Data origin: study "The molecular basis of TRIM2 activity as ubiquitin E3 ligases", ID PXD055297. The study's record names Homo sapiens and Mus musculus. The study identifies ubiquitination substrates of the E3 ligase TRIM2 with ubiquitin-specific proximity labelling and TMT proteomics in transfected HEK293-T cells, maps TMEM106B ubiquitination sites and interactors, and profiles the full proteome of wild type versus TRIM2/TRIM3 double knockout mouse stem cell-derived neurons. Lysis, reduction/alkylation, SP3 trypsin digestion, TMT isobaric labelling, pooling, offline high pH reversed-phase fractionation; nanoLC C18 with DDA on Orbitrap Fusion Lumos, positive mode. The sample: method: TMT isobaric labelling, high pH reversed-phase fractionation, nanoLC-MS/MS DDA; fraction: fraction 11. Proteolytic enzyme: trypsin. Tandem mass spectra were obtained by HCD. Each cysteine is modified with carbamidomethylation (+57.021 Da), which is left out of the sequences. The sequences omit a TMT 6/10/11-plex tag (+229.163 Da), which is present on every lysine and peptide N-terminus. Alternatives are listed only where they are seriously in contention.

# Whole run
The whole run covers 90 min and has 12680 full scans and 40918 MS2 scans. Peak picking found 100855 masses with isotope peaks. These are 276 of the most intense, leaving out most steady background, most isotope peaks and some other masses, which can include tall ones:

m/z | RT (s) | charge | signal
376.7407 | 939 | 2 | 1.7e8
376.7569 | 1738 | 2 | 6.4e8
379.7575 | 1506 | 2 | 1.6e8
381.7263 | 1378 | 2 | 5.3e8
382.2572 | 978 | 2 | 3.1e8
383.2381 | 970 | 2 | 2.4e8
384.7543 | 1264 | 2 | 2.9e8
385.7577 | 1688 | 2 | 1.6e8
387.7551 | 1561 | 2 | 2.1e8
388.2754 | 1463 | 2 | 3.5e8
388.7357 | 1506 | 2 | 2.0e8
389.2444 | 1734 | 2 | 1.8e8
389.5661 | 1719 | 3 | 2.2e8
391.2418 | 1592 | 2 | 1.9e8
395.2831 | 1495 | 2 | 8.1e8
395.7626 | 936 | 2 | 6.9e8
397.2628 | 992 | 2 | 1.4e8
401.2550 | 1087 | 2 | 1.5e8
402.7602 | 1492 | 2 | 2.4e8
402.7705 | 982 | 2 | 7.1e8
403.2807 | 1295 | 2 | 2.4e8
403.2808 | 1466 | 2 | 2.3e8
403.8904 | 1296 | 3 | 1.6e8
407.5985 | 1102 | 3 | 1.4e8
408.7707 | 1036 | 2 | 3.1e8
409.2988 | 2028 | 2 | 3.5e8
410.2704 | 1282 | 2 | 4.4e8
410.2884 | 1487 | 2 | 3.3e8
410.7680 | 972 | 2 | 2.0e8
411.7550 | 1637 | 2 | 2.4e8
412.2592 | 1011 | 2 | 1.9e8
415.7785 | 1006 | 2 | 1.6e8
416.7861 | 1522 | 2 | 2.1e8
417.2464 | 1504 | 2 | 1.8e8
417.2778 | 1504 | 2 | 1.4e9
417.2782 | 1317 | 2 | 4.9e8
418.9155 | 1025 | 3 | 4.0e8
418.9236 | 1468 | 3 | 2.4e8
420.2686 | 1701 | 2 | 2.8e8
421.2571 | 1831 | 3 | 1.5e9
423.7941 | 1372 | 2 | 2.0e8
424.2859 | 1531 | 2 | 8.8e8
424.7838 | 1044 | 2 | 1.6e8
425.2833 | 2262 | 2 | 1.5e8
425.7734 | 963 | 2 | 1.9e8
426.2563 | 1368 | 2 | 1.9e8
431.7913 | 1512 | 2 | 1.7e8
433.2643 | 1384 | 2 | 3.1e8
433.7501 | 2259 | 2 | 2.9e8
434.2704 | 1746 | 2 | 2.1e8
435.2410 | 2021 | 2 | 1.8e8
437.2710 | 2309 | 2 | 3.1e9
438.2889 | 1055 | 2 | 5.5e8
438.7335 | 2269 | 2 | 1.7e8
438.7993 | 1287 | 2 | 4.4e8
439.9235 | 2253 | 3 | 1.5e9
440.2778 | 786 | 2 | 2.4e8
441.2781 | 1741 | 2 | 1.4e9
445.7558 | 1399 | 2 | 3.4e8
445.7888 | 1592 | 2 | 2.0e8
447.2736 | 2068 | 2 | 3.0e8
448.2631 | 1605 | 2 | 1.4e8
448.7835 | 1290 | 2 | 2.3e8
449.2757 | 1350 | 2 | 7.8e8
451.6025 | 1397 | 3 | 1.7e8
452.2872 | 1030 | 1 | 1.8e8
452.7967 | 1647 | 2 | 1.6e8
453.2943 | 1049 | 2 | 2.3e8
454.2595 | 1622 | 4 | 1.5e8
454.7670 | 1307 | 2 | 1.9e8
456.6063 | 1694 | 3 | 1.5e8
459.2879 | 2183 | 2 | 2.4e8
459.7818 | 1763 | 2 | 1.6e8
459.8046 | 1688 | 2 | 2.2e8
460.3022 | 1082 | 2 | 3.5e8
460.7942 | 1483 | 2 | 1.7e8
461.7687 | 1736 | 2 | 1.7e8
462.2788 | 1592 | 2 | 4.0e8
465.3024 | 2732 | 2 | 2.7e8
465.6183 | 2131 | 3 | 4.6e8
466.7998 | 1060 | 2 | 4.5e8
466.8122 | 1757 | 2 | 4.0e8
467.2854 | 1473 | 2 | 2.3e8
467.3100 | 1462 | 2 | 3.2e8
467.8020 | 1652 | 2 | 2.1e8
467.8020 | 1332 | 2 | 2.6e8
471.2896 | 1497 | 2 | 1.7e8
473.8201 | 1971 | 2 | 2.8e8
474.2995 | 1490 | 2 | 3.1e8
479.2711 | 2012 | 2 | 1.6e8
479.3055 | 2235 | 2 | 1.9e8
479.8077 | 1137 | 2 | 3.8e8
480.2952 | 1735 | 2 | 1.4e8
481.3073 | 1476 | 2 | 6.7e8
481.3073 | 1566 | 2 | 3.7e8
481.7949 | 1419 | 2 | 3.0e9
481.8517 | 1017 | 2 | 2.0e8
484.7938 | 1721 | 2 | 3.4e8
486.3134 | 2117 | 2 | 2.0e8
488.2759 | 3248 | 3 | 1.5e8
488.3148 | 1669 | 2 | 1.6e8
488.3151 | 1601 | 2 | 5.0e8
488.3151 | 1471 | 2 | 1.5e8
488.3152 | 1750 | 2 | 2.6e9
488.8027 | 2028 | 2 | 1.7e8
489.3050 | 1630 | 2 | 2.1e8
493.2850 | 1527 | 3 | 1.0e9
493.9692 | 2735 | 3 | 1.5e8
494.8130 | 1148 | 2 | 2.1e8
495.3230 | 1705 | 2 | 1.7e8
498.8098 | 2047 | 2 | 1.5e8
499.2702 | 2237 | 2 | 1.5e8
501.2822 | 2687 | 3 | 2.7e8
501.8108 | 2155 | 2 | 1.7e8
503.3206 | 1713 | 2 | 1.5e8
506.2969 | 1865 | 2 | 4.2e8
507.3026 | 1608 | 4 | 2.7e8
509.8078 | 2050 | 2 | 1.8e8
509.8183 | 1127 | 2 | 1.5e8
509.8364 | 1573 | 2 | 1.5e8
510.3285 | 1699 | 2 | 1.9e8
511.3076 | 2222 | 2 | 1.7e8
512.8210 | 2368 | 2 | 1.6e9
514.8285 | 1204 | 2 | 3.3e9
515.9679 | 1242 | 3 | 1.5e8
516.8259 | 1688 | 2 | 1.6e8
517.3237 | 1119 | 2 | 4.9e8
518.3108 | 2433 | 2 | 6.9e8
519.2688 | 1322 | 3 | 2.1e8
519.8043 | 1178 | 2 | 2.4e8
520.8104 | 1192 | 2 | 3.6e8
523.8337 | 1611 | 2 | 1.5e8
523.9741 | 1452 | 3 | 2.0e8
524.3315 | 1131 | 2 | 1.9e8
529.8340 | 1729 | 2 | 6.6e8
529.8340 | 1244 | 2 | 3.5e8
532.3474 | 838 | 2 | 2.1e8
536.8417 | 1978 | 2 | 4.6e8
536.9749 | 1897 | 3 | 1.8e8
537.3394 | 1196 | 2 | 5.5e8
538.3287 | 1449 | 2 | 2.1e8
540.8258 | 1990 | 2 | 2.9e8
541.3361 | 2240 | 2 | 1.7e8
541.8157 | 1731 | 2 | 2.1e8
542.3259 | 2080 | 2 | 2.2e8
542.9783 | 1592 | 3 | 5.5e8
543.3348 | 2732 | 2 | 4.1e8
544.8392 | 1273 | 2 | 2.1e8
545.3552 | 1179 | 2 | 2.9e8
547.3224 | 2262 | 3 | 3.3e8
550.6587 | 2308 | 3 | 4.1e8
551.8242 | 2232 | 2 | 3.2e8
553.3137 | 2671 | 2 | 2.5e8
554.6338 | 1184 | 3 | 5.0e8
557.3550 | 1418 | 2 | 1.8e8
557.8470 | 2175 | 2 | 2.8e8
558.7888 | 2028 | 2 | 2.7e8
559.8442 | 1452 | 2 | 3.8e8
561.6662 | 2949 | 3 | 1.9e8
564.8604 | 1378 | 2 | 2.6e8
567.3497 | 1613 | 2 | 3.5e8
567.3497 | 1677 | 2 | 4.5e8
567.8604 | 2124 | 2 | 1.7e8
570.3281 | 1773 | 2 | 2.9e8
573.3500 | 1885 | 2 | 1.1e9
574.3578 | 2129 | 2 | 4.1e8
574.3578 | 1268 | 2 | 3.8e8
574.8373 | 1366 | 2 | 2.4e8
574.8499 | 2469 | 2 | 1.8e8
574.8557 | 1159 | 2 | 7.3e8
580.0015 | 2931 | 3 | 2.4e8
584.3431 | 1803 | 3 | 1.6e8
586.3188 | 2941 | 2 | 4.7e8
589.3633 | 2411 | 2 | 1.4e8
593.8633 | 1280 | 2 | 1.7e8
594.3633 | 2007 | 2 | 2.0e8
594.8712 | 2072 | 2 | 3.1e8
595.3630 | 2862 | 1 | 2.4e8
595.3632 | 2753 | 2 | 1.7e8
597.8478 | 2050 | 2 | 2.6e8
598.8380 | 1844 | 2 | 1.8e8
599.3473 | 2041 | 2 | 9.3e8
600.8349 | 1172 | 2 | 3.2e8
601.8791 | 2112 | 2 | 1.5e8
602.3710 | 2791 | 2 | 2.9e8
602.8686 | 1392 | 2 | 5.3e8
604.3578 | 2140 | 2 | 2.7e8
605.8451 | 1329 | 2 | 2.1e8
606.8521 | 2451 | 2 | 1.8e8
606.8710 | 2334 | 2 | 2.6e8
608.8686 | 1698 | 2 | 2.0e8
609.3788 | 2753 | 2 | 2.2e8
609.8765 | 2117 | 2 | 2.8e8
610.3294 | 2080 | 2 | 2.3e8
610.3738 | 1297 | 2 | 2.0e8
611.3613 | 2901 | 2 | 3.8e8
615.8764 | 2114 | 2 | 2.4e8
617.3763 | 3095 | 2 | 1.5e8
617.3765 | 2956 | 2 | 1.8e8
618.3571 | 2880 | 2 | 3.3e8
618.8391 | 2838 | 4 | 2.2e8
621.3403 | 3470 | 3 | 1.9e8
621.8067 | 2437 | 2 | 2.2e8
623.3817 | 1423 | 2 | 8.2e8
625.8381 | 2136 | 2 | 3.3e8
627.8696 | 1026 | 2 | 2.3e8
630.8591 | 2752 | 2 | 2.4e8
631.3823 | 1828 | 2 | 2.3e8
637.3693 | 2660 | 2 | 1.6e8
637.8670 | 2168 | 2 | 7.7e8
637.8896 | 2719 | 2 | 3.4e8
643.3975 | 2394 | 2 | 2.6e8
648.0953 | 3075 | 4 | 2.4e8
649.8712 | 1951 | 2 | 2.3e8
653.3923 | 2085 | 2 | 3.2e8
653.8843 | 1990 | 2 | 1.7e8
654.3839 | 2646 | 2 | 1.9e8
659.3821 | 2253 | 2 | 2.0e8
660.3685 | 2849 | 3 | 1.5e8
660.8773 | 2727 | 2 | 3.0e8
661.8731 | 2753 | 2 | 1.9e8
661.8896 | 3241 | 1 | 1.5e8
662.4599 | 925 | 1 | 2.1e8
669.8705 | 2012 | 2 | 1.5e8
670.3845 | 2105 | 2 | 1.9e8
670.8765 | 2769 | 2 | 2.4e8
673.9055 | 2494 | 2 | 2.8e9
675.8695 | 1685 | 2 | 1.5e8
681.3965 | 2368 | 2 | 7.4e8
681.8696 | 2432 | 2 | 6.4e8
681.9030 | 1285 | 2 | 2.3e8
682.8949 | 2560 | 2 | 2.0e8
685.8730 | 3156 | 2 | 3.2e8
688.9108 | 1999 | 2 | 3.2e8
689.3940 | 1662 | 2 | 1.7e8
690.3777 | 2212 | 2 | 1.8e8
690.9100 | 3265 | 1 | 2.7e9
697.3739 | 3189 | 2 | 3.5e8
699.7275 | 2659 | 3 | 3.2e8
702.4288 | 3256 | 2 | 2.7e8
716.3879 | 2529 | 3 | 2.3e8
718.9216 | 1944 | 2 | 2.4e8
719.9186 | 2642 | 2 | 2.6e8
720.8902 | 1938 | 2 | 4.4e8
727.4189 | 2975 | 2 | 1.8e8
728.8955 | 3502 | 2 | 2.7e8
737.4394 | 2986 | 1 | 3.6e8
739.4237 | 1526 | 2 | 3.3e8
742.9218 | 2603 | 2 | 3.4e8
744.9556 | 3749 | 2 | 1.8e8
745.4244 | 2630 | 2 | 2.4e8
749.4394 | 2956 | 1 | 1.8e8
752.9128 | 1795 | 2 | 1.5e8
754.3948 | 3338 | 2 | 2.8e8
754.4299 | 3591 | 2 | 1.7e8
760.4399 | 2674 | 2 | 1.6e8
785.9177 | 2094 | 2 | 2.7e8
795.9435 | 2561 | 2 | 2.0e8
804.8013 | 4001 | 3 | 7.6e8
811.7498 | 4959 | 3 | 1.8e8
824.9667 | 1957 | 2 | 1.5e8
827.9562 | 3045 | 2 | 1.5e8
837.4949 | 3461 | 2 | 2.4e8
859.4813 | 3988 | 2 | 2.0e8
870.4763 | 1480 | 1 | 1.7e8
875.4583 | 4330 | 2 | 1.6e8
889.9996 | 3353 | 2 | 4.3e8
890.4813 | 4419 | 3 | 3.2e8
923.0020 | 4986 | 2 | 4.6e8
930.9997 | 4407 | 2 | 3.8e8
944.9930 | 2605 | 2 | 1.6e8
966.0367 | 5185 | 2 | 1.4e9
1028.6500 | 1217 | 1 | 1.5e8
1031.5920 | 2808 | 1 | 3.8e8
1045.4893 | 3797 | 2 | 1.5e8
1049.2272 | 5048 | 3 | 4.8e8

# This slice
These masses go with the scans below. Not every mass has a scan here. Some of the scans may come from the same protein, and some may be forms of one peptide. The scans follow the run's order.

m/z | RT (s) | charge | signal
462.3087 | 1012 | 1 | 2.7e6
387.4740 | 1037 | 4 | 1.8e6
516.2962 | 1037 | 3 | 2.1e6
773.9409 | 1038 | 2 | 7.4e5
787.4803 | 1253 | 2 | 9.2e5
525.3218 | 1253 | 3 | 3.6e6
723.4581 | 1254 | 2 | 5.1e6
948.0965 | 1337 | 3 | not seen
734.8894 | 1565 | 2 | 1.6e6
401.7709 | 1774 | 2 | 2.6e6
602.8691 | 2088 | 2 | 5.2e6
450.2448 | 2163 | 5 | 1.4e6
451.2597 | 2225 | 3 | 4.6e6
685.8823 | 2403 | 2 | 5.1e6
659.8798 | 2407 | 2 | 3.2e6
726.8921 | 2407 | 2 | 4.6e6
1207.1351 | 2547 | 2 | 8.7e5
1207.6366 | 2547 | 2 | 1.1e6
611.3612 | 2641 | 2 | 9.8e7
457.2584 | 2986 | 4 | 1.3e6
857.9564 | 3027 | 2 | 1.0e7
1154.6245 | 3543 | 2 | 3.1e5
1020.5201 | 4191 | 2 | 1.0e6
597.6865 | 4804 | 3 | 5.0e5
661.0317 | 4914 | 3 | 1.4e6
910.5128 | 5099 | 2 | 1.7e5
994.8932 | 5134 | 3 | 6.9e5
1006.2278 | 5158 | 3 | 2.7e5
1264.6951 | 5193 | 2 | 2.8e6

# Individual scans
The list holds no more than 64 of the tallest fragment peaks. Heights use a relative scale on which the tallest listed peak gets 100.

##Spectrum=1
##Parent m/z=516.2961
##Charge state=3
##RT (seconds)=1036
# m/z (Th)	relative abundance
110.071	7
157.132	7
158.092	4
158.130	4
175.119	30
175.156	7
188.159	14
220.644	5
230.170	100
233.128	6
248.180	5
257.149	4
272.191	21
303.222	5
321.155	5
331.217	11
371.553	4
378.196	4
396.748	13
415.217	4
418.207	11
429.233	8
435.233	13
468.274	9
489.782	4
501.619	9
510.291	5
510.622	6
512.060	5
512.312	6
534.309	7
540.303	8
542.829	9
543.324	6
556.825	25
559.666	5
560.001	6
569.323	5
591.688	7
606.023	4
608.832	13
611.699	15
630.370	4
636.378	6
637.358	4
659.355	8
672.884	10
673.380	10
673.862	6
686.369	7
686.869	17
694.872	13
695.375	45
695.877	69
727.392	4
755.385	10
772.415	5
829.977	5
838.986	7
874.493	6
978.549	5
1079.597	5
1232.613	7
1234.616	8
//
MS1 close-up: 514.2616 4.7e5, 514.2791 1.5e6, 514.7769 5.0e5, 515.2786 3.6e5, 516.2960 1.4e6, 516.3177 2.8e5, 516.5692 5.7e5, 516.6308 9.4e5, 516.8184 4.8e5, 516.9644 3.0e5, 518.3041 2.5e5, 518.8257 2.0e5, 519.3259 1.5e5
Putative peptide: THTGEKPYR, 0.99
From: Zinc finger protein 329 (Znf329, Q6GQR8) (or a close relative)
Peak annotations:
110.071 → imm H
158.092 → y1-NH3
175.119 → y1
230.170 → tag ion
303.222 → a1
321.155 → y2-NH3
331.217 → b1
378.196 → b5++
396.748 → y4++
418.207 → y3-NH3
435.233 → y3
468.274 → b2
489.782 → y6++
510.291 → precursor-H2O+++
510.622 → precursor-NH3+++
540.303 → y7++
556.825 → b6++
569.323 → b3
608.832 → y8++
727.392 → a5
755.385 → b5
978.549 → y6
1079.597 → y7

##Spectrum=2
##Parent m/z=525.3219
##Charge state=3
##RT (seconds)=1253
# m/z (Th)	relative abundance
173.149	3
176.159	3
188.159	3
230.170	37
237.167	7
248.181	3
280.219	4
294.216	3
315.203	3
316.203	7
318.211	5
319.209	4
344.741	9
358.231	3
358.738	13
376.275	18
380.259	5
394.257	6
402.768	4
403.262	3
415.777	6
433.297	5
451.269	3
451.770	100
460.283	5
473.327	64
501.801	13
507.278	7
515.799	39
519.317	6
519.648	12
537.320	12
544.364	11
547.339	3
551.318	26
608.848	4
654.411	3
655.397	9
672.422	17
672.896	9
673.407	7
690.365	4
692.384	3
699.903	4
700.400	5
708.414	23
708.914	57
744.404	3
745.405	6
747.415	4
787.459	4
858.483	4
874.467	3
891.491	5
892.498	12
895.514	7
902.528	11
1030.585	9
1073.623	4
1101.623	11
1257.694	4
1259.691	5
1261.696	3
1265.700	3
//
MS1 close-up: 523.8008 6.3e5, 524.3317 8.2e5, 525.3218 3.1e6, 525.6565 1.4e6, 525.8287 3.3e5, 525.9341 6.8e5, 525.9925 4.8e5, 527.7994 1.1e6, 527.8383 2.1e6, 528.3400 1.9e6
Putative peptide: KEAN[+0.9840]QAPK, 0.99
From: Leucine-rich repeat-containing protein 59 (Lrrc59, Q922Q8)
Peak annotations:
230.170 → tag ion
237.167 → y2++
294.216 → b1++
358.738 → b2++
376.275 → y1
394.257 → b3++
451.770 → b4++
473.327 → y2
515.799 → b5++
519.317 → precursor-H2O+++
519.648 → precursor-NH3+++
544.364 → y3
551.318 → b6++
654.411 → y4-H2O
655.397 → y4-NH3
672.422 → y4
858.483 → y6
902.528 → b4
1030.585 → b5
1101.623 → b6

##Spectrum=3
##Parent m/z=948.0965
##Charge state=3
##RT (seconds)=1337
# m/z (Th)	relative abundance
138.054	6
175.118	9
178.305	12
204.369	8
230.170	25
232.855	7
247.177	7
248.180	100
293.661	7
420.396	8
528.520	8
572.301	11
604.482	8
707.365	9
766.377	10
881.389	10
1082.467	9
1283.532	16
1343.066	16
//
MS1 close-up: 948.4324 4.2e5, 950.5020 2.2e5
Putative peptide: unknown

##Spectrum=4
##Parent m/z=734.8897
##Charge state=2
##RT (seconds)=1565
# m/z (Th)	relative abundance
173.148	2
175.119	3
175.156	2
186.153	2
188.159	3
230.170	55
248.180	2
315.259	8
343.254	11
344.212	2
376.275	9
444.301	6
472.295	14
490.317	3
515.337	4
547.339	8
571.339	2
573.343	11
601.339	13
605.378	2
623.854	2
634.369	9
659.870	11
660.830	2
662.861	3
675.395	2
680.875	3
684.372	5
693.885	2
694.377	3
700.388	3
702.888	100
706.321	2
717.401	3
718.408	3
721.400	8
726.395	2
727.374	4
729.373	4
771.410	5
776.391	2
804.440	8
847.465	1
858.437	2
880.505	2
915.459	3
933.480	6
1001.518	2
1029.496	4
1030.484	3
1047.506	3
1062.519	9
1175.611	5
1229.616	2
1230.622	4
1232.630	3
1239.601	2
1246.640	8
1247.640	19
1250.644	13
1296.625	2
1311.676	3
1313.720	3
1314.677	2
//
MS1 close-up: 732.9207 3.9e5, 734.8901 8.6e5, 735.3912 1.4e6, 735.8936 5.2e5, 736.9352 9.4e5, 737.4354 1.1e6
Putative peptide: LEEM[+15.9949]SSGNK, 0.99
From: CCAAT/enhancer-binding protein zeta (Cebpz, P53569)
Peak annotations:
230.170 → tag ion
315.259 → a1
343.254 → b1
376.275 → y1
444.301 → a2
472.295 → b2
490.317 → y2
547.339 → y3
573.343 → a3
601.339 → b3
634.369 → y4
684.372 → b4-CH4SO
702.888 → precursor-CH4SO++
721.400 → y5
771.410 → b5-CH4SO
804.440 → y6-CH4SO
858.437 → b6-CH4SO
915.459 → b7-CH4SO
933.480 → y7-CH4SO
1029.496 → b8-CH4SO
1062.519 → y8-CH4SO

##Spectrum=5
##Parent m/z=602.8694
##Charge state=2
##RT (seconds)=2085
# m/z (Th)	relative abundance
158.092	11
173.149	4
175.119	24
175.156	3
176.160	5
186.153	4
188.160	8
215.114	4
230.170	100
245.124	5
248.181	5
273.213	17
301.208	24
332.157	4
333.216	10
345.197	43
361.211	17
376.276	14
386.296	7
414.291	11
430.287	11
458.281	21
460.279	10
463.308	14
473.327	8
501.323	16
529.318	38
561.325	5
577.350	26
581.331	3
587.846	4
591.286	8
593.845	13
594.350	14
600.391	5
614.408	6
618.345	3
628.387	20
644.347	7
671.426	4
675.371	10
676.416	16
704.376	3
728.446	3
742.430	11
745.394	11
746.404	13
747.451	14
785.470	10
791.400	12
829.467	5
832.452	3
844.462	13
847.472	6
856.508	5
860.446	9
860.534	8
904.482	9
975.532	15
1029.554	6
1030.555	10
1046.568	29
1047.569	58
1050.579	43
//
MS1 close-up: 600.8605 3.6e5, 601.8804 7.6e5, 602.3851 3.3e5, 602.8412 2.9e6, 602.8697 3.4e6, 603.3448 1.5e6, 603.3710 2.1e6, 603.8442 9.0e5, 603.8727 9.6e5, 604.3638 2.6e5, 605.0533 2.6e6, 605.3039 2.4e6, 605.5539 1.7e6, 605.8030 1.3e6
Putative peptide: DLAVNSK, 0.99
From: CCAAT/enhancer-binding protein zeta (Cebpz, P53569)
Peak annotations:
230.170 → tag ion
345.197 → b1
376.276 → y1
430.287 → a2
458.281 → b2
463.308 → y2
501.323 → a3
529.318 → b3
577.350 → y3
594.350 → precursor-NH3++
600.391 → a4
628.387 → b4
676.416 → y4
742.430 → b5
747.451 → y5
829.467 → b6
860.534 → y6

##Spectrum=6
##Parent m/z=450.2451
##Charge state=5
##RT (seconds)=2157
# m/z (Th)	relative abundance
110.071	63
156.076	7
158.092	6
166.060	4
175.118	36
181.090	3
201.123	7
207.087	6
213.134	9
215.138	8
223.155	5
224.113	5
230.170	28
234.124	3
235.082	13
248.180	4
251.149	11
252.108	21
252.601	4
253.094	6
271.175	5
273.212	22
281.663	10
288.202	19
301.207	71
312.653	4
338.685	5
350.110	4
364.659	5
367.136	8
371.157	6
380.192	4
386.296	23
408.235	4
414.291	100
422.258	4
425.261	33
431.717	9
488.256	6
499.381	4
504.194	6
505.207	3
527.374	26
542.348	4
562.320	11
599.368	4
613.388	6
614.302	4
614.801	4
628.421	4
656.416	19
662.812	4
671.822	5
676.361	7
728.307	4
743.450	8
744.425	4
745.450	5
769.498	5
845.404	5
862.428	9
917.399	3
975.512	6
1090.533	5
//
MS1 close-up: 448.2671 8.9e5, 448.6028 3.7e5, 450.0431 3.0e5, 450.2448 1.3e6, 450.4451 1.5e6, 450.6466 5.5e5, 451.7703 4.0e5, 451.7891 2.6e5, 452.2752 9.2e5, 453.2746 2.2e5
Putative peptide: ALIELHNHDLGENHHLR, 0.99
From: Polypyrimidine tract-binding protein 1 (Ptbp1, P17225) (or a close relative)
Peak annotations:
110.071 → imm H
158.092 → y1-NH3
175.118 → y1
213.134 → y3++
223.155 → int(LH-CO)
224.113 → int(HN-CO)
230.170 → tag ion
251.149 → int(LH)
252.108 → int(HN)
253.094 → int(HD)
271.175 → y2-NH3
273.212 → a1
281.663 → y4++
288.202 → y2
301.207 → b1
338.685 → y5++
367.136 → int(NHD)
380.192 → int(ELH)
386.296 → a2
408.235 → y3-NH3
414.291 → b2
425.261 → y3
431.717 → y7++
488.256 → y8++
499.381 → a3
504.194 → int(HNHD)
527.374 → b3
562.320 → y4
614.302 → y10++
614.801 → y10++ isotope
628.421 → a4
656.416 → b4
662.812 → y11-NH3++
676.361 → y5
769.498 → b5
845.404 → y7-NH3
862.428 → y7
975.512 → y8
1090.533 → y9

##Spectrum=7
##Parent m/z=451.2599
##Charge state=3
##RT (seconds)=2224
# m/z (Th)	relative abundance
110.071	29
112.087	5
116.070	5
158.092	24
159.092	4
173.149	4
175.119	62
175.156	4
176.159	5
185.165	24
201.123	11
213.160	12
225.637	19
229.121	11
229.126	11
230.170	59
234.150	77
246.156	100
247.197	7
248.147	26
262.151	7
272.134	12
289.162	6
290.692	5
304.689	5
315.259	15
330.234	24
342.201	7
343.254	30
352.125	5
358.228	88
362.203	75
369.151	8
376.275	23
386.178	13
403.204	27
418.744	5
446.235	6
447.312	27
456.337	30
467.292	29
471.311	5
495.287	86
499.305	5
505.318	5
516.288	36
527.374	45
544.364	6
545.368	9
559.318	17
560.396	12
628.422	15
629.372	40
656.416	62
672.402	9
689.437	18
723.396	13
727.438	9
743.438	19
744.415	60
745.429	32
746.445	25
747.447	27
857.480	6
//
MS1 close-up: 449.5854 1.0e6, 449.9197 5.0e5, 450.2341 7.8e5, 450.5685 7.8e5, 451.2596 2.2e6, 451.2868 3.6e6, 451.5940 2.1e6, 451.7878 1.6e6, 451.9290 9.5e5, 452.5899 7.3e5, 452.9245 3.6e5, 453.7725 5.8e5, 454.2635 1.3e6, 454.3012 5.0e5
Putative peptide: QHLDLLNNR, 0.99
From: Leucine-rich repeat-containing protein 59 (Lrrc59, Q922Q8)
Peak annotations:
110.071 → imm H
112.087 → imm R-NH3
158.092 → y1-NH3
175.119 → y1
230.170 → tag ion
248.147 → b2++
272.134 → y2-NH3
289.162 → y2
304.689 → b3++
330.234 → a1
342.201 → int(LDL)
358.228 → b1
362.203 → b4++
386.178 → y3-NH3
403.204 → y3
418.744 → b5++
467.292 → a2
495.287 → b2
516.288 → y4
629.372 → y5
723.396 → b4
857.480 → y7

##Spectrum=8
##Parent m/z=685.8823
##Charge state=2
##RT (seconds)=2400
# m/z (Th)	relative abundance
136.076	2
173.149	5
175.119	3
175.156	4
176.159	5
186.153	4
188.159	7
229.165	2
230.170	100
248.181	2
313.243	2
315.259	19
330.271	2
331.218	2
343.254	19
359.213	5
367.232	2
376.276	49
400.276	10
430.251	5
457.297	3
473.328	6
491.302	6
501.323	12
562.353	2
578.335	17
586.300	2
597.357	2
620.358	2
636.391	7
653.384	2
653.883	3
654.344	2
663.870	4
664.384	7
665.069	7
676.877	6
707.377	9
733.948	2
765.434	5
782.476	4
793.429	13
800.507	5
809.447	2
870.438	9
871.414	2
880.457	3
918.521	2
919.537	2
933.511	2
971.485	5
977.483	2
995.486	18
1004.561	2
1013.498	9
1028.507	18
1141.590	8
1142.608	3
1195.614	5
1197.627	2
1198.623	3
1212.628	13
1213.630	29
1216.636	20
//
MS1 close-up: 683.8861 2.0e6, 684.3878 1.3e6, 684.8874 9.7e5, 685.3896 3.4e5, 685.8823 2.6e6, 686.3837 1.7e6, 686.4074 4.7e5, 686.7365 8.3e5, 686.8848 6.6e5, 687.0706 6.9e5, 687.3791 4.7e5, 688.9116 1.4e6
Putative peptide: LGTYESDK, 0.99
From: WD repeat and FYVE domain-containing protein 3 (Wdfy3, Q6VNB8)
Peak annotations:
136.076 → imm Y
230.170 → tag ion
315.259 → a1
343.254 → b1
376.276 → y1
400.276 → b2
473.328 → a3
491.302 → y2
501.323 → b3
578.335 → y3
636.391 → a4
664.384 → b4
676.877 → precursor-H2O++
707.377 → y4
765.434 → a5
793.429 → b5
870.438 → y5
880.457 → b6
971.485 → y6
977.483 → b7-H2O
995.486 → b7
1028.507 → y7

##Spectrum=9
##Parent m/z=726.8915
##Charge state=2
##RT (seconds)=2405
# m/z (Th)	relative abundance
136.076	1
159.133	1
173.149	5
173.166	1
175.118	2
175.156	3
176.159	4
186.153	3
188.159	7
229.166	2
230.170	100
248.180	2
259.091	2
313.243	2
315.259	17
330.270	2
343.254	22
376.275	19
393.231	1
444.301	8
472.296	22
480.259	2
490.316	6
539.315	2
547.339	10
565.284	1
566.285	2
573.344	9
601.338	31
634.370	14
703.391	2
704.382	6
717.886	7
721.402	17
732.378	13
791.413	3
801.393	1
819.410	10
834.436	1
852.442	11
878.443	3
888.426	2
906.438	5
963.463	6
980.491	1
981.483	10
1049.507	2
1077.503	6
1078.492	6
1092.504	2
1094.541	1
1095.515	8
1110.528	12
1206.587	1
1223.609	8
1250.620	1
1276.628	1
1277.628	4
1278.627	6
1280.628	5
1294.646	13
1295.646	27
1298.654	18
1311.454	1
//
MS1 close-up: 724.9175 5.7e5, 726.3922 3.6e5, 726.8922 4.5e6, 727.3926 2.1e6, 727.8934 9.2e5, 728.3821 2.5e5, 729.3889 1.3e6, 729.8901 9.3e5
Against scan 4, this peptide measures about 16.00 Da lighter. Shared peaks include that scan's b1, b2, b3, y1, y2, y3, y4 and y5.
Putative peptide: LEEMSSGNK, 0.99
From: CCAAT/enhancer-binding protein zeta (Cebpz, P53569)
Peak annotations:
230.170 → tag ion
259.091 → int(EE)
315.259 → a1
343.254 → b1
376.275 → y1
444.301 → a2
472.296 → b2
490.316 → y2
547.339 → y3
573.344 → a3
601.338 → b3
634.370 → y4
703.391 → y5-H2O
704.382 → y5-NH3
717.886 → precursor-H2O++
721.402 → y5
732.378 → b4
791.413 → a5
801.393 → b5-H2O
819.410 → b5
834.436 → y6-H2O
852.442 → y6
878.443 → a6
888.426 → b6-H2O
906.438 → b6
963.463 → b7
981.483 → y7
1049.507 → a8
1077.503 → b8
1110.528 → y8

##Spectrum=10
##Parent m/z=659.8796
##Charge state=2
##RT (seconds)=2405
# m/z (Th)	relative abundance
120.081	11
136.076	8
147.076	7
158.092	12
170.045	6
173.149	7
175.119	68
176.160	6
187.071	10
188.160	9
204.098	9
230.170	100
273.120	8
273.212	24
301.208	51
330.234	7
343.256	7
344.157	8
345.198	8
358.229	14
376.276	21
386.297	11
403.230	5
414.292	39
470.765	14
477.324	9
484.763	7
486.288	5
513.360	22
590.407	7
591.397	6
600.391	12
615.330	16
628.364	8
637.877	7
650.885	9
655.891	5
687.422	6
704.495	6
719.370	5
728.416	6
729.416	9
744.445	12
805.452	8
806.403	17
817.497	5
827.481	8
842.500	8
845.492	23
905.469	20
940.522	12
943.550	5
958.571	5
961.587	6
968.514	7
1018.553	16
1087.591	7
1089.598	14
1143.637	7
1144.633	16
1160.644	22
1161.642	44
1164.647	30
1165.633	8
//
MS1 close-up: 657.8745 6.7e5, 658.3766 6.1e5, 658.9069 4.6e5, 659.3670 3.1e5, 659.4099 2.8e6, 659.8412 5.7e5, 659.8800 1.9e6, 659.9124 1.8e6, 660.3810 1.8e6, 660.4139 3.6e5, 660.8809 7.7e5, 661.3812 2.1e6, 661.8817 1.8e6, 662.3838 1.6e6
Putative peptide: AIVSSGTLADR, 0.99
From: CCAAT/enhancer-binding protein zeta (Cebpz, P53569)
Peak annotations:
158.092 → y1-NH3
175.119 → y1
187.071 → int(AD)
230.170 → tag ion
273.120 → y2-NH3
273.212 → a1
301.208 → b1
344.157 → y3-NH3
386.297 → a2
414.292 → b2
513.360 → b3
600.391 → b4
687.422 → b5
719.370 → y7
744.445 → b6
806.403 → y8
817.497 → a7
827.481 → b7-H2O
845.492 → b7
905.469 → y9
958.571 → b8
1018.553 → y10
1144.633 → b10

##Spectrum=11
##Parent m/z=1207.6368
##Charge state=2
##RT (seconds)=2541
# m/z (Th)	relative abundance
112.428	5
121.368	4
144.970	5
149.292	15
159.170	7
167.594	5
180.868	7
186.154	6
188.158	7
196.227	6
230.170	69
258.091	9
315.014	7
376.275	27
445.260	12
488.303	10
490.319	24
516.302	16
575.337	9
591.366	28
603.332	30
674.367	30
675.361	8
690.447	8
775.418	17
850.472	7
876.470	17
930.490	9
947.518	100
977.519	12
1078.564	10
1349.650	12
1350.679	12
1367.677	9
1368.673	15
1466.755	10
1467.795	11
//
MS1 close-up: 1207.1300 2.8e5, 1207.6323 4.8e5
Putative peptide: GTGASATTTTTSTVPCVTNK selected as M+1, 0.99
From: Poly(rC) binding protein 2 (Pcbp2, A0AAQ4VMQ7)
Peak annotations:
230.170 → tag ion
258.091 → int(PC)
376.275 → y1
445.260 → b3
488.303 → a4
490.319 → y2
516.302 → b4
575.337 → a5
591.366 → y3
603.332 → b5
674.367 → b6
690.447 → y4
775.418 → b7
850.472 → y5
876.470 → b8
930.490 → y6-NH3
947.518 → y6
977.519 → b9
1078.564 → b10
1367.677 → b13
1368.673 → b13 isotope
1466.755 → b14

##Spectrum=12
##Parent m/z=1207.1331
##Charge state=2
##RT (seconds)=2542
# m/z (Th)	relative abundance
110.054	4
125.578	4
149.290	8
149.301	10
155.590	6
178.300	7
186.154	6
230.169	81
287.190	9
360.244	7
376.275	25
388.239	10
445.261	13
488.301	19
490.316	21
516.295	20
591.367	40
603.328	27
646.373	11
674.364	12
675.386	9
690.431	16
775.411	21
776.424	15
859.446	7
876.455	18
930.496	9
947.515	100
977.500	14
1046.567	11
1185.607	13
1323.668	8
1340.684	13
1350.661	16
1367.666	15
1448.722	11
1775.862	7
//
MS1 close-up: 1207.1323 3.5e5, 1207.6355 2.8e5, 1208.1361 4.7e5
Putative peptide: GTGASATTTTTSTVPCVTNK, 0.99
From: Poly(rC) binding protein 2 (Pcbp2, A0AAQ4VMQ7)
Peak annotations:
230.169 → tag ion
287.190 → b1
360.244 → a2
376.275 → y1
388.239 → b2
445.261 → b3
488.301 → a4
490.316 → y2
516.295 → b4
591.367 → y3
603.328 → b5
646.373 → a6
674.364 → b6
690.431 → y4
775.411 → b7
876.455 → b8
930.496 → y6-NH3
947.515 → y6
977.500 → b9
1367.666 → b13
1448.722 → b14-H2O

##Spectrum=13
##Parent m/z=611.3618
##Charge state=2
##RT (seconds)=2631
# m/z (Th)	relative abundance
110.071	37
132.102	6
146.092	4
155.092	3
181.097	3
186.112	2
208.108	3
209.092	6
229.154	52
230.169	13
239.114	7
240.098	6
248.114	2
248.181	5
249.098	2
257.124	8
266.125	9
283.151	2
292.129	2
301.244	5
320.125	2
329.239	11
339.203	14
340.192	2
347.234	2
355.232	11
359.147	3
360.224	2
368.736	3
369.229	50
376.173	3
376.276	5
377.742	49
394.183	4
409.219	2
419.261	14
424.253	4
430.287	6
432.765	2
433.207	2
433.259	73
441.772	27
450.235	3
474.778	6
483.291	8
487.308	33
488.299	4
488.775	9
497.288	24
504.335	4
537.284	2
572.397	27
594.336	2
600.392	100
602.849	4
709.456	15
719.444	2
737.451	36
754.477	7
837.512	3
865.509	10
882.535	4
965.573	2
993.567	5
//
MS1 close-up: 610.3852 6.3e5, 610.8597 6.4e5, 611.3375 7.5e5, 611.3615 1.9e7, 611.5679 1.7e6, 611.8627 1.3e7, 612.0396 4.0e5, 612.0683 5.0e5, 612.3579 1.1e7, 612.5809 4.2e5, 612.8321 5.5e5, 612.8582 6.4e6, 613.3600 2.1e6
Putative peptide: VTGLHQQPL, 0.99
From: Leucine-rich repeat-containing protein 59 (Lrrc59, Q922Q8)
Peak annotations:
110.071 → imm H
132.102 → y1
229.154 → y2
230.169 → tag ion
257.124 → int(QQ)
266.125 → int(HQ)
301.244 → a1
329.239 → b1
339.203 → y3-H2O
360.224 → b5-H2O++
369.229 → b5++
394.183 → int(HQQ)
409.219 → int(TGLH)
424.253 → b6-H2O++
430.287 → b2
433.259 → b6++
487.308 → b3
488.775 → b7-NH3++
497.288 → b7++
572.397 → a4
600.392 → b4
602.849 → precursor-NH3++
709.456 → a5
719.444 → b5-H2O
737.451 → b5
837.512 → a6
865.509 → b6
965.573 → a7
993.567 → b7

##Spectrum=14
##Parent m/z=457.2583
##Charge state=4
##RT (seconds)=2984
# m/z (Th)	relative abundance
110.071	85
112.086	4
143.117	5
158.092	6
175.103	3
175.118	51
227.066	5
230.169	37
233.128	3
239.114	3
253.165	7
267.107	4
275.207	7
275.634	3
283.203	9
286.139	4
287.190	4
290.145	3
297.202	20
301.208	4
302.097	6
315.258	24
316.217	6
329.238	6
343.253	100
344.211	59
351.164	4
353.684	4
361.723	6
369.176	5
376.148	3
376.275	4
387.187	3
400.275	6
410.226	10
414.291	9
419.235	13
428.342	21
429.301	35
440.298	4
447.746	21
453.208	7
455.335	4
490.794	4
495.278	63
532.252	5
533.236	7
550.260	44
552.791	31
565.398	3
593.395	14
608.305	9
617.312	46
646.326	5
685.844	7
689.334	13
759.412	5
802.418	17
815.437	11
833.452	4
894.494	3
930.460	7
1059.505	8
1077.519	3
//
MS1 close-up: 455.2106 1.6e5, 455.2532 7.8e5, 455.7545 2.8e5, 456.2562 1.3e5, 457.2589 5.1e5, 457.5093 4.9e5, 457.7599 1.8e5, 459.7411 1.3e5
Putative peptide: LIHEDGIIRPYDR, 0.99
From: Intermembrane lipid transfer protein VPS13C (Vps13c, Q8BX70)
Peak annotations:
110.071 → imm H
112.086 → imm R-NH3
158.092 → y1-NH3
175.118 → y1
230.169 → tag ion
239.114 → int(HE-CO)
267.107 → int(HE)
275.634 → y4++
286.139 → int(DGI)
290.145 → y2
297.202 → b3++
302.097 → int(EDG)
315.258 → a1
343.253 → b1
353.684 → y5++
361.723 → b4++
376.148 → int(PYD)
410.226 → y6++
419.235 → b5++
428.342 → a2
440.298 → int(GIIR)
447.746 → b6++
453.208 → y3
495.278 → y8++
532.252 → y4-H2O
533.236 → y4-NH3
550.260 → y4
552.791 → y9++
565.398 → a3
593.395 → b3
608.305 → y10-H2O++
617.312 → y10++
685.844 → y11++
689.334 → y5-NH3
802.418 → y6-NH3

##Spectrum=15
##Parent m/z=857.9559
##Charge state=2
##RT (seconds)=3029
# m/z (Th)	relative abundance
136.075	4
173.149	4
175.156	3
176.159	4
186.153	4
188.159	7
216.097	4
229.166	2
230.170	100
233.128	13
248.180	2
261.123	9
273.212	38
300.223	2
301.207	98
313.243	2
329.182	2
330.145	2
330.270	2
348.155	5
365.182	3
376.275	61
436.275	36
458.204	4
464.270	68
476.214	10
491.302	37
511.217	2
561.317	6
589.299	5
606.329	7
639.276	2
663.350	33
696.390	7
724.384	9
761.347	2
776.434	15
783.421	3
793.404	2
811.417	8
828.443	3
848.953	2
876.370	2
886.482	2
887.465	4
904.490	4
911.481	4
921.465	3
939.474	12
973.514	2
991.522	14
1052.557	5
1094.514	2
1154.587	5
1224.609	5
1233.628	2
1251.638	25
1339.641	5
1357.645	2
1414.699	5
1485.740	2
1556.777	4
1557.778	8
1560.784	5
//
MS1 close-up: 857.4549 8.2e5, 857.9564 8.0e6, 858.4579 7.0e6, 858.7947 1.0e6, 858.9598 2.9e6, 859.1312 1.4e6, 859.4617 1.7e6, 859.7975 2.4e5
Putative peptide: AYPYSQIGDDK, 0.99
From: CCAAT/enhancer-binding protein zeta (Cebpz, P53569)
Peak annotations:
136.075 → imm Y
216.097 → int(SQ)
230.170 → tag ion
233.128 → int(YP-CO)
261.123 → int(YP)
273.212 → a1
301.207 → b1
329.182 → int(SQI)
330.145 → int(PYS-H2O)
348.155 → int(PYS)
376.275 → y1
436.275 → a2
464.270 → b2
476.214 → int(PYSQ)
491.302 → y2
511.217 → int(YPYS)
561.317 → b3
589.299 → y3-NH3
606.329 → y3
663.350 → y4
696.390 → a4
724.384 → b4
776.434 → y5
783.421 → a5
793.404 → b5-H2O
811.417 → b5
848.953 → precursor-H2O++
886.482 → y6-H2O
887.465 → y6-NH3
904.490 → y6
911.481 → a6
921.465 → b6-H2O
939.474 → b6
973.514 → y7-H2O
991.522 → y7
1052.557 → b7
1154.587 → y8
1224.609 → b9
1233.628 → y9-H2O
1251.638 → y9
1339.641 → b10
1414.699 → y10

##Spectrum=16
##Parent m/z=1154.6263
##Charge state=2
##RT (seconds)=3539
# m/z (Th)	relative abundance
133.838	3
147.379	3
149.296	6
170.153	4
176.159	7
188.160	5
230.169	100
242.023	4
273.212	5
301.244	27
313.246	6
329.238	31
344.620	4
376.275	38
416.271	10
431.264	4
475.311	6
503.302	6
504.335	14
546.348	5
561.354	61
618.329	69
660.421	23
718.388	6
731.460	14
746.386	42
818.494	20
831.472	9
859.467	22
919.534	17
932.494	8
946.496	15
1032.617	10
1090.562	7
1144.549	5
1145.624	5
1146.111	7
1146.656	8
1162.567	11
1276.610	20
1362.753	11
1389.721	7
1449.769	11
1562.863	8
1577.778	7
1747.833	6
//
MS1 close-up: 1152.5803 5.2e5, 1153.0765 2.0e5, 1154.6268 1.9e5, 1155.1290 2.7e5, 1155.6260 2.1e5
Putative peptide: VSSDQLSSENLTSAVGQK, 0.99
From: von Willebrand factor A domain-containing protein 8 (Vwa8, Q8CC88)
Peak annotations:
230.169 → tag ion
301.244 → a1
329.238 → b1
376.275 → y1
416.271 → b2
475.311 → a3
503.302 → b3
504.335 → y2
561.354 → y3
618.329 → b4
660.421 → y4
718.388 → a5
731.460 → y5
746.386 → b5
818.494 → y6
831.472 → a6
859.467 → b6
919.534 → y7
946.496 → b7
1032.617 → y8
1144.549 → b9-H2O
1145.624 → precursor-H2O++
1146.111 → precursor-NH3++
1146.656 → y9
1162.567 → b9
1276.610 → b10
1362.753 → y11
1389.721 → b11
1449.769 → y12
1562.863 → y13
1577.778 → b13

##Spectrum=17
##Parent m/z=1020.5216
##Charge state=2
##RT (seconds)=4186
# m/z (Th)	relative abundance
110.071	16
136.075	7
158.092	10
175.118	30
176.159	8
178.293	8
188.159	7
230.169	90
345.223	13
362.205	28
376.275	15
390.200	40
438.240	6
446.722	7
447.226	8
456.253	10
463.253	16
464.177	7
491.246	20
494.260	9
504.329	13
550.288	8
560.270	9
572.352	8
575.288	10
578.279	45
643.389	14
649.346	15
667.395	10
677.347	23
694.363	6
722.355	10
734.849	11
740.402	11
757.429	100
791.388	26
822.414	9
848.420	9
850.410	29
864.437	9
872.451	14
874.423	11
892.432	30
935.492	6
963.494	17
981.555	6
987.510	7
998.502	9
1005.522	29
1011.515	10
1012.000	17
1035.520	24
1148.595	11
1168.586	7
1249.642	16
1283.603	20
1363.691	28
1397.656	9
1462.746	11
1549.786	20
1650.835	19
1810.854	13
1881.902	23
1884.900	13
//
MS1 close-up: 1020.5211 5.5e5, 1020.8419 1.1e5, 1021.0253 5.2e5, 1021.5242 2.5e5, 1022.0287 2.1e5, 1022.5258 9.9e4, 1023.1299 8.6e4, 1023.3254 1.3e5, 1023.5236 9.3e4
Putative peptide: CTSVNTIYDNAVQGLR, 0.99
From: Leucine-rich repeat-containing protein 59 (Lrrc59, Q922Q8)
Peak annotations:
136.075 → imm Y
158.092 → y1-NH3
175.118 → y1
230.169 → tag ion
345.223 → y3
362.205 → a1
390.200 → b1
456.253 → y4-NH3
463.253 → a2
464.177 → int(YDNA)
491.246 → b2
550.288 → a3
560.270 → b3-H2O
572.352 → y5
578.279 → b3
643.389 → y6
677.347 → b4
740.402 → y7-NH3
757.429 → y7
791.388 → b5
864.437 → a6
872.451 → y8
874.423 → b6-H2O
892.432 → b6
987.510 → b7-H2O
1005.522 → b7
1011.515 → precursor-H2O++
1012.000 → precursor-NH3++
1035.520 → y9
1148.595 → y10
1168.586 → b8
1249.642 → y11
1283.603 → b9
1363.691 → y12
1397.656 → b10
1462.746 → y13
1549.786 → y14
1650.835 → y15

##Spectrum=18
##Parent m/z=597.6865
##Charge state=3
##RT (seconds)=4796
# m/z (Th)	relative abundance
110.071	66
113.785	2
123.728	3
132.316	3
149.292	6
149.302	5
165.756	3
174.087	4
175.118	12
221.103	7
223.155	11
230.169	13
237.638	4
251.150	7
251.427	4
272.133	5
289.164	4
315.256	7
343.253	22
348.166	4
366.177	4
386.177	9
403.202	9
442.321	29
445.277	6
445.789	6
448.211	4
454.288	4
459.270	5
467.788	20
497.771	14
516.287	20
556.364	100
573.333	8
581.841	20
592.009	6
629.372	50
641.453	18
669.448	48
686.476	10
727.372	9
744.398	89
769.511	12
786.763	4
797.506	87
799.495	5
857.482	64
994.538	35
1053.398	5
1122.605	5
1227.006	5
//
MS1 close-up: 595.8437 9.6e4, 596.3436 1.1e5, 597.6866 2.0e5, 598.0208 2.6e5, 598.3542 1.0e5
Against scan 7, this peptide measures about 439.28 Da heavier. Shared peaks include scan 7's y1, y2, y3, y4, y5 and y7. Moved by the same mass, divided by the ion's charge: that scan's b1 to 797.506 (b5 here), b2++ to 467.788 (b6++ here), b4++ to 581.841 (b8++ here).
Putative peptide: LVNLQHLDLLNNR, 0.99
From: Leucine-rich repeat-containing protein 59 (Lrrc59, Q922Q8)
Peak annotations:
110.071 → imm H
175.118 → y1
223.155 → int(HL-CO)
230.169 → tag ion
251.150 → int(HL)
272.133 → y2-NH3
289.164 → y2
315.256 → a1
343.253 → b1
366.177 → int(HLD)
386.177 → y3-NH3
403.202 → y3
442.321 → b2
459.270 → b6-NH3++
467.788 → b6++
497.771 → y8++
516.287 → y4
556.364 → b3
573.333 → b8-NH3++
581.841 → b8++
592.009 → precursor-NH3+++
629.372 → y5
641.453 → a4
669.448 → b4
727.372 → y6-NH3
744.398 → y6
769.511 → a5
797.506 → b5
857.482 → y7
994.538 → y8
1122.605 → y9

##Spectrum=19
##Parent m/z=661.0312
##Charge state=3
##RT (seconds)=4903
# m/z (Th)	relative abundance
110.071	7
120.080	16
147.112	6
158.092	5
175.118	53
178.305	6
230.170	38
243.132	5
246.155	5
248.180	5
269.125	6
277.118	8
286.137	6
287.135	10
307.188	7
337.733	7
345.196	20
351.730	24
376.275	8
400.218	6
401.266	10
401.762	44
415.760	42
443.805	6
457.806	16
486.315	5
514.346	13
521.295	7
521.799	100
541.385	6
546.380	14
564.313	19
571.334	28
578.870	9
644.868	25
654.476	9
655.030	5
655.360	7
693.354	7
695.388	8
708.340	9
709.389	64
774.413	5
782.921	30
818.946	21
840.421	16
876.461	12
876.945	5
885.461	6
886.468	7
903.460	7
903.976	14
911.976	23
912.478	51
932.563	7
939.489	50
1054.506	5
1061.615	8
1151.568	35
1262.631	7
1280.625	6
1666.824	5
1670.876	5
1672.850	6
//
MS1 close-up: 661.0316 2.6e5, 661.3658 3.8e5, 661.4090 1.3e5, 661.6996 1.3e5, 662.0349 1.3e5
Putative peptide: DKQPDVFEFLER, 0.99
From: CCAAT/enhancer-binding protein zeta (Cebpz, P53569)
Peak annotations:
120.080 → imm F
158.092 → y1-NH3
175.118 → y1
230.170 → tag ion
243.132 → int(LE)
277.118 → int(FE)
287.135 → y2-NH3
345.196 → b1
351.730 → b2++
400.218 → y3-NH3
415.760 → b3++
521.799 → b5++
564.313 → y4
571.334 → b6++
644.868 → b7++
655.030 → precursor-H2O+++
655.360 → precursor-NH3+++
693.354 → y5
709.389 → b8++
774.413 → b9-NH3++
782.921 → b9++
818.946 → y11++
840.421 → y6
903.976 → b11++
939.489 → y7
1151.568 → y9

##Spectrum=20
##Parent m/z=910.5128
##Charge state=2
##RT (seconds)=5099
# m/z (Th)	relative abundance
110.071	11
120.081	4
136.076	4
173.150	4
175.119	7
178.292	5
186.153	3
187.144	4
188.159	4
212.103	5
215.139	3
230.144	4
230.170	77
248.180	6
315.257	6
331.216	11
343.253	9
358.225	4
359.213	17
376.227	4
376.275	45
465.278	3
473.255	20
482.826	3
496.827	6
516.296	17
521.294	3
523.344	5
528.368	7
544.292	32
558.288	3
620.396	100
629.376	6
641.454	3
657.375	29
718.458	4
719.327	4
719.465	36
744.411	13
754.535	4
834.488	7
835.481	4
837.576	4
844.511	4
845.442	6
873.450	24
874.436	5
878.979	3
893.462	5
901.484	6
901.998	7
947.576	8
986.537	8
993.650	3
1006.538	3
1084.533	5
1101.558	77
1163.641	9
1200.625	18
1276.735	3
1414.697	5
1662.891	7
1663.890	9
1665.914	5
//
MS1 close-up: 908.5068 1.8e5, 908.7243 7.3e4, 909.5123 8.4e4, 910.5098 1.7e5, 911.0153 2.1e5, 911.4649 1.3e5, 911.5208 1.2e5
Putative peptide: ENALSELDVPFK, 0.99
From: Intermembrane lipid transfer protein VPS13C (Vps13c, Q8BX70)
Peak annotations:
120.081 → imm F
230.170 → tag ion
331.216 → a1
359.213 → b1
376.275 → y1
473.255 → b2
516.296 → a3
523.344 → y2
544.292 → b3
620.396 → y3
657.375 → b4
719.465 → y4
744.411 → b5
834.488 → y5
873.450 → b6
901.998 → precursor-NH3++
947.576 → y6
986.537 → b7
1084.533 → b8-NH3
1101.558 → b8
1163.641 → y8
1200.625 → b9
1276.735 → y9

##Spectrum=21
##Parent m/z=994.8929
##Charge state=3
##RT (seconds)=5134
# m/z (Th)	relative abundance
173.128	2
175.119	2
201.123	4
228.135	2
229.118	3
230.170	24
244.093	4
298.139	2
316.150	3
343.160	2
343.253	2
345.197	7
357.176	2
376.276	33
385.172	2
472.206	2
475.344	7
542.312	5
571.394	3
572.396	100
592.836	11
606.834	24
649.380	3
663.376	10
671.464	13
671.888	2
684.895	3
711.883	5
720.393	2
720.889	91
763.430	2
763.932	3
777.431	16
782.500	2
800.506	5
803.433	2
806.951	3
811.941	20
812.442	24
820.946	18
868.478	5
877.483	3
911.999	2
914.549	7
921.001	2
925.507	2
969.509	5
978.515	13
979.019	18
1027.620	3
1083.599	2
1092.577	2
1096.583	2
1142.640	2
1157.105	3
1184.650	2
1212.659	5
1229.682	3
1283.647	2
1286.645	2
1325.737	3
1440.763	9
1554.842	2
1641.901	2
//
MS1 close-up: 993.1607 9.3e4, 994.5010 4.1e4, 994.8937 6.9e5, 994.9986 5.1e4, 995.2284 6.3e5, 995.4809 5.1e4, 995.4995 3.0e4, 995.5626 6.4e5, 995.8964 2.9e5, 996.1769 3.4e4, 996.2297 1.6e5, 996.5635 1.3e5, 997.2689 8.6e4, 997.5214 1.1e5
Putative peptide: DKLD[-18.0106]GNELDLSLSDLNEVPVK, 0.80; alternatively none of these, 0.20
From: Leucine-rich repeat-containing protein 59 (Lrrc59, Q922Q8), if the peptide is right
Peak annotations:
173.128 → int(LS-CO)
201.123 → int(LS)
228.135 → int(LN)
229.118 → int(LD)
230.170 → tag ion
244.093 → int(NE)
298.139 → int(DLS-H2O)
316.150 → int(DLS)
343.160 → int(DLN)
345.197 → b1
357.176 → int(NEL)
376.276 → y1
472.206 → int(NELD)
475.344 → y2
542.312 → b6++
572.396 → y3
606.834 → b7++
663.376 → b8++
671.464 → y4
671.888 → y10++
711.883 → b9-H2O++
720.889 → b9++
763.430 → y12-NH3++
763.932 → y12-NH3++ isotope
777.431 → b10++
782.500 → y5-H2O
800.506 → y5
811.941 → b11-H2O++
812.442 → b11-NH3++
820.946 → b11++
868.478 → b12-H2O++
877.483 → b12++
911.999 → b13-H2O++
914.549 → y6
921.001 → b13++
969.509 → b14-H2O++
978.515 → b14++
979.019 → b14++ isotope
1027.620 → y7
1212.659 → b7
1229.682 → y9
1325.737 → b8
1440.763 → b9

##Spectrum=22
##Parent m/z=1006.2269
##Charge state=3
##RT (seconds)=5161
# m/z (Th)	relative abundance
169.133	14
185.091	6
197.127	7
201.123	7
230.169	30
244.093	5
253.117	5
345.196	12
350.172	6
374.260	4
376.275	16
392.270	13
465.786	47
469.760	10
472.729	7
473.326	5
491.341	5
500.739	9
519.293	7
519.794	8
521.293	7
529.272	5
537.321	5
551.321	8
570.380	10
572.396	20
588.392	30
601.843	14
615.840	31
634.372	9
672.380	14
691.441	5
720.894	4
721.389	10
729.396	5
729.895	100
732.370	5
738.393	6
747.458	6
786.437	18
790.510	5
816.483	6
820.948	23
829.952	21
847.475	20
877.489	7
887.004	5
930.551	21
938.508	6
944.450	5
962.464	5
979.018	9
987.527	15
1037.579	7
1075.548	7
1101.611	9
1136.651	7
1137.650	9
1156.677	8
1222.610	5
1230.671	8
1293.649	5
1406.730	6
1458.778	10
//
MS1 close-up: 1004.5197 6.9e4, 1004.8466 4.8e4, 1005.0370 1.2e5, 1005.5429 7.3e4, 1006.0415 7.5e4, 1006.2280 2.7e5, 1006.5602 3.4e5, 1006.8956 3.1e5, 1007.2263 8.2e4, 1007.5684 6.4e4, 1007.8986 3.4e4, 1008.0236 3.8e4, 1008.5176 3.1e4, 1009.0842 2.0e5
Putative peptide: DKLDGNELDLSLSDLNEVP[+15.9949]VK, 0.60; alternatively none of these, 0.40
From: Leucine-rich repeat-containing protein 59 (Lrrc59, Q922Q8), if the peptide is right
Peak annotations:
201.123 → int(LS)
230.169 → tag ion
244.093 → int(NE)
345.196 → b1
376.275 → y1
465.786 → b4++
551.321 → b6++
570.380 → y3-H2O
588.392 → y3
615.840 → b7++
672.380 → b8++
720.894 → b9-H2O++
729.895 → b9++
786.437 → b10++
820.948 → b11-H2O++
829.952 → b11++
877.489 → b12-H2O++
979.018 → b14-NH3++
987.527 → b14++
1230.671 → b7
1458.778 → b9

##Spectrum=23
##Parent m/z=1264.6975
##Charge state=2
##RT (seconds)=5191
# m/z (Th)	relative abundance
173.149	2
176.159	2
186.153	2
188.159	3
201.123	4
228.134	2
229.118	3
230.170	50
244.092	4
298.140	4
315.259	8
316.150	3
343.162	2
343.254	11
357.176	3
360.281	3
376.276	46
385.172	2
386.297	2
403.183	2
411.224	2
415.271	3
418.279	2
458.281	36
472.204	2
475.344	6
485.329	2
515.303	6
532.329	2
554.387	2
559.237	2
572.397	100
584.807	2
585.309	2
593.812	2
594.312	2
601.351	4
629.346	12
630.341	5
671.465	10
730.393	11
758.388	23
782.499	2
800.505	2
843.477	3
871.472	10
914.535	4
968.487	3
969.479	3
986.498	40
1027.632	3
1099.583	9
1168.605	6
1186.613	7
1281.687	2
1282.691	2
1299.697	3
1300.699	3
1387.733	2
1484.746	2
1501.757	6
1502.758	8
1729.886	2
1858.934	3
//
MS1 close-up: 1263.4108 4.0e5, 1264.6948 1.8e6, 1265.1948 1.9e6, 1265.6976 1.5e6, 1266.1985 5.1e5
Putative peptide: LDGNELDLSLSDLNEVPVK, 0.99
From: Leucine-rich repeat-containing protein 59 (Lrrc59, Q922Q8)
Peak annotations:
201.123 → int(LS)
228.134 → int(LN)
229.118 → int(LD)
230.170 → tag ion
244.092 → int(NE)
298.140 → int(DLS-H2O)
315.259 → a1
316.150 → int(DLS)
343.162 → int(DLN)
343.254 → b1
357.176 → int(NEL)
376.276 → y1
403.183 → int(SLSD)
458.281 → b2
472.204 → int(NELD)
475.344 → y2
515.303 → b3
554.387 → y3-H2O
572.397 → y3
601.351 → a4
629.346 → b4
671.465 → y4
730.393 → a5
758.388 → b5
782.499 → y5-H2O
800.505 → y5
843.477 → a6
871.472 → b6
968.487 → b7-H2O
969.479 → b7-NH3
986.498 → b7
1027.632 → y7
1099.583 → b8
1168.605 → b9-H2O
1186.613 → b9
1281.687 → b10-H2O
1282.691 → b10-H2O isotope
1299.697 → b10
1300.699 → b10 isotope
1501.757 → b12
1502.758 → b12 isotope

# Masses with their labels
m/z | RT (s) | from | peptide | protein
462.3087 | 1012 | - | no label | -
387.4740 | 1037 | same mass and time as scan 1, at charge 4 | THTGEKPYR | Znf329 (or a close relative)
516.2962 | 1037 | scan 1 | THTGEKPYR | Znf329 (or a close relative)
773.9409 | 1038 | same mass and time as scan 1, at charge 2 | THTGEKPYR | Znf329 (or a close relative)
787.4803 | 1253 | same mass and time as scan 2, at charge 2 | KEAN[+0.9840]QAPK | Lrrc59
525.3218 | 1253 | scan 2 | KEAN[+0.9840]QAPK | Lrrc59
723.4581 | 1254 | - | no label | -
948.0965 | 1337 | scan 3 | no label | -
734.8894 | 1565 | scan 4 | LEEM[+15.9949]SSGNK | Cebpz
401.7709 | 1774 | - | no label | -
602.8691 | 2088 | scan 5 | DLAVNSK | Cebpz
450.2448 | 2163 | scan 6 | ALIELHNHDLGENHHLR | Ptbp1 (or a close relative)
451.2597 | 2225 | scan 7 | QHLDLLNNR | Lrrc59
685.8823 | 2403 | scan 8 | LGTYESDK | Wdfy3
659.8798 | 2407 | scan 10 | AIVSSGTLADR | Cebpz
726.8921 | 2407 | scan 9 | LEEMSSGNK | Cebpz
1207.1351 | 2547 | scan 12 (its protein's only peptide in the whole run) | GTGASATTTTTSTVPCVTNK | Pcbp2 (rests on one peptide)
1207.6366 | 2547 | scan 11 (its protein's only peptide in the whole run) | GTGASATTTTTSTVPCVTNK selected as M+1 | Pcbp2 (rests on one peptide)
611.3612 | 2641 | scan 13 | VTGLHQQPL | Lrrc59
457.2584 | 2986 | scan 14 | LIHEDGIIRPYDR | Vps13c
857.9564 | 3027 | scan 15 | AYPYSQIGDDK | Cebpz
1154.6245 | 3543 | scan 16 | VSSDQLSSENLTSAVGQK | Vwa8
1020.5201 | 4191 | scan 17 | CTSVNTIYDNAVQGLR | Lrrc59
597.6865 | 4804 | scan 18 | LVNLQHLDLLNNR | Lrrc59
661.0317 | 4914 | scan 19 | DKQPDVFEFLER | Cebpz
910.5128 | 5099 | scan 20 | ENALSELDVPFK | Vps13c
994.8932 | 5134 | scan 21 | DKLD[-18.0106]GNELDLSLSDLNEVPVK (uncertain) | Lrrc59, if the peptide is right
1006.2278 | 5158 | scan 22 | DKLDGNELDLSLSDLNEVP[+15.9949]VK (uncertain) | Lrrc59, if the peptide is right
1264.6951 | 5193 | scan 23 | LDGNELDLSLSDLNEVPVK | Lrrc59

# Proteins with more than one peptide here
- Scans 2, 7, 13, 17, 18 and 23: 6 peptides of Leucine-rich repeat-containing protein 59 (Lrrc59, Q922Q8). These scans cover residues 15-33, 84-96, 219-226 and 268-292 of its 307 residues. Scans 21 and 22 may belong here too.
- Scans 4, 5, 9, 10, 15 and 19: 5 peptides of CCAAT/enhancer-binding protein zeta (Cebpz, P53569). These scans cover residues 161-172, 237-247, 315-323, 493-503 and 792-798 of its 1052 residues.
- Scans 14 and 20: 2 peptides of Intermembrane lipid transfer protein VPS13C (Vps13c, Q8BX70). These scans cover residues 45-56 and 3594-3606 of its 3748 residues.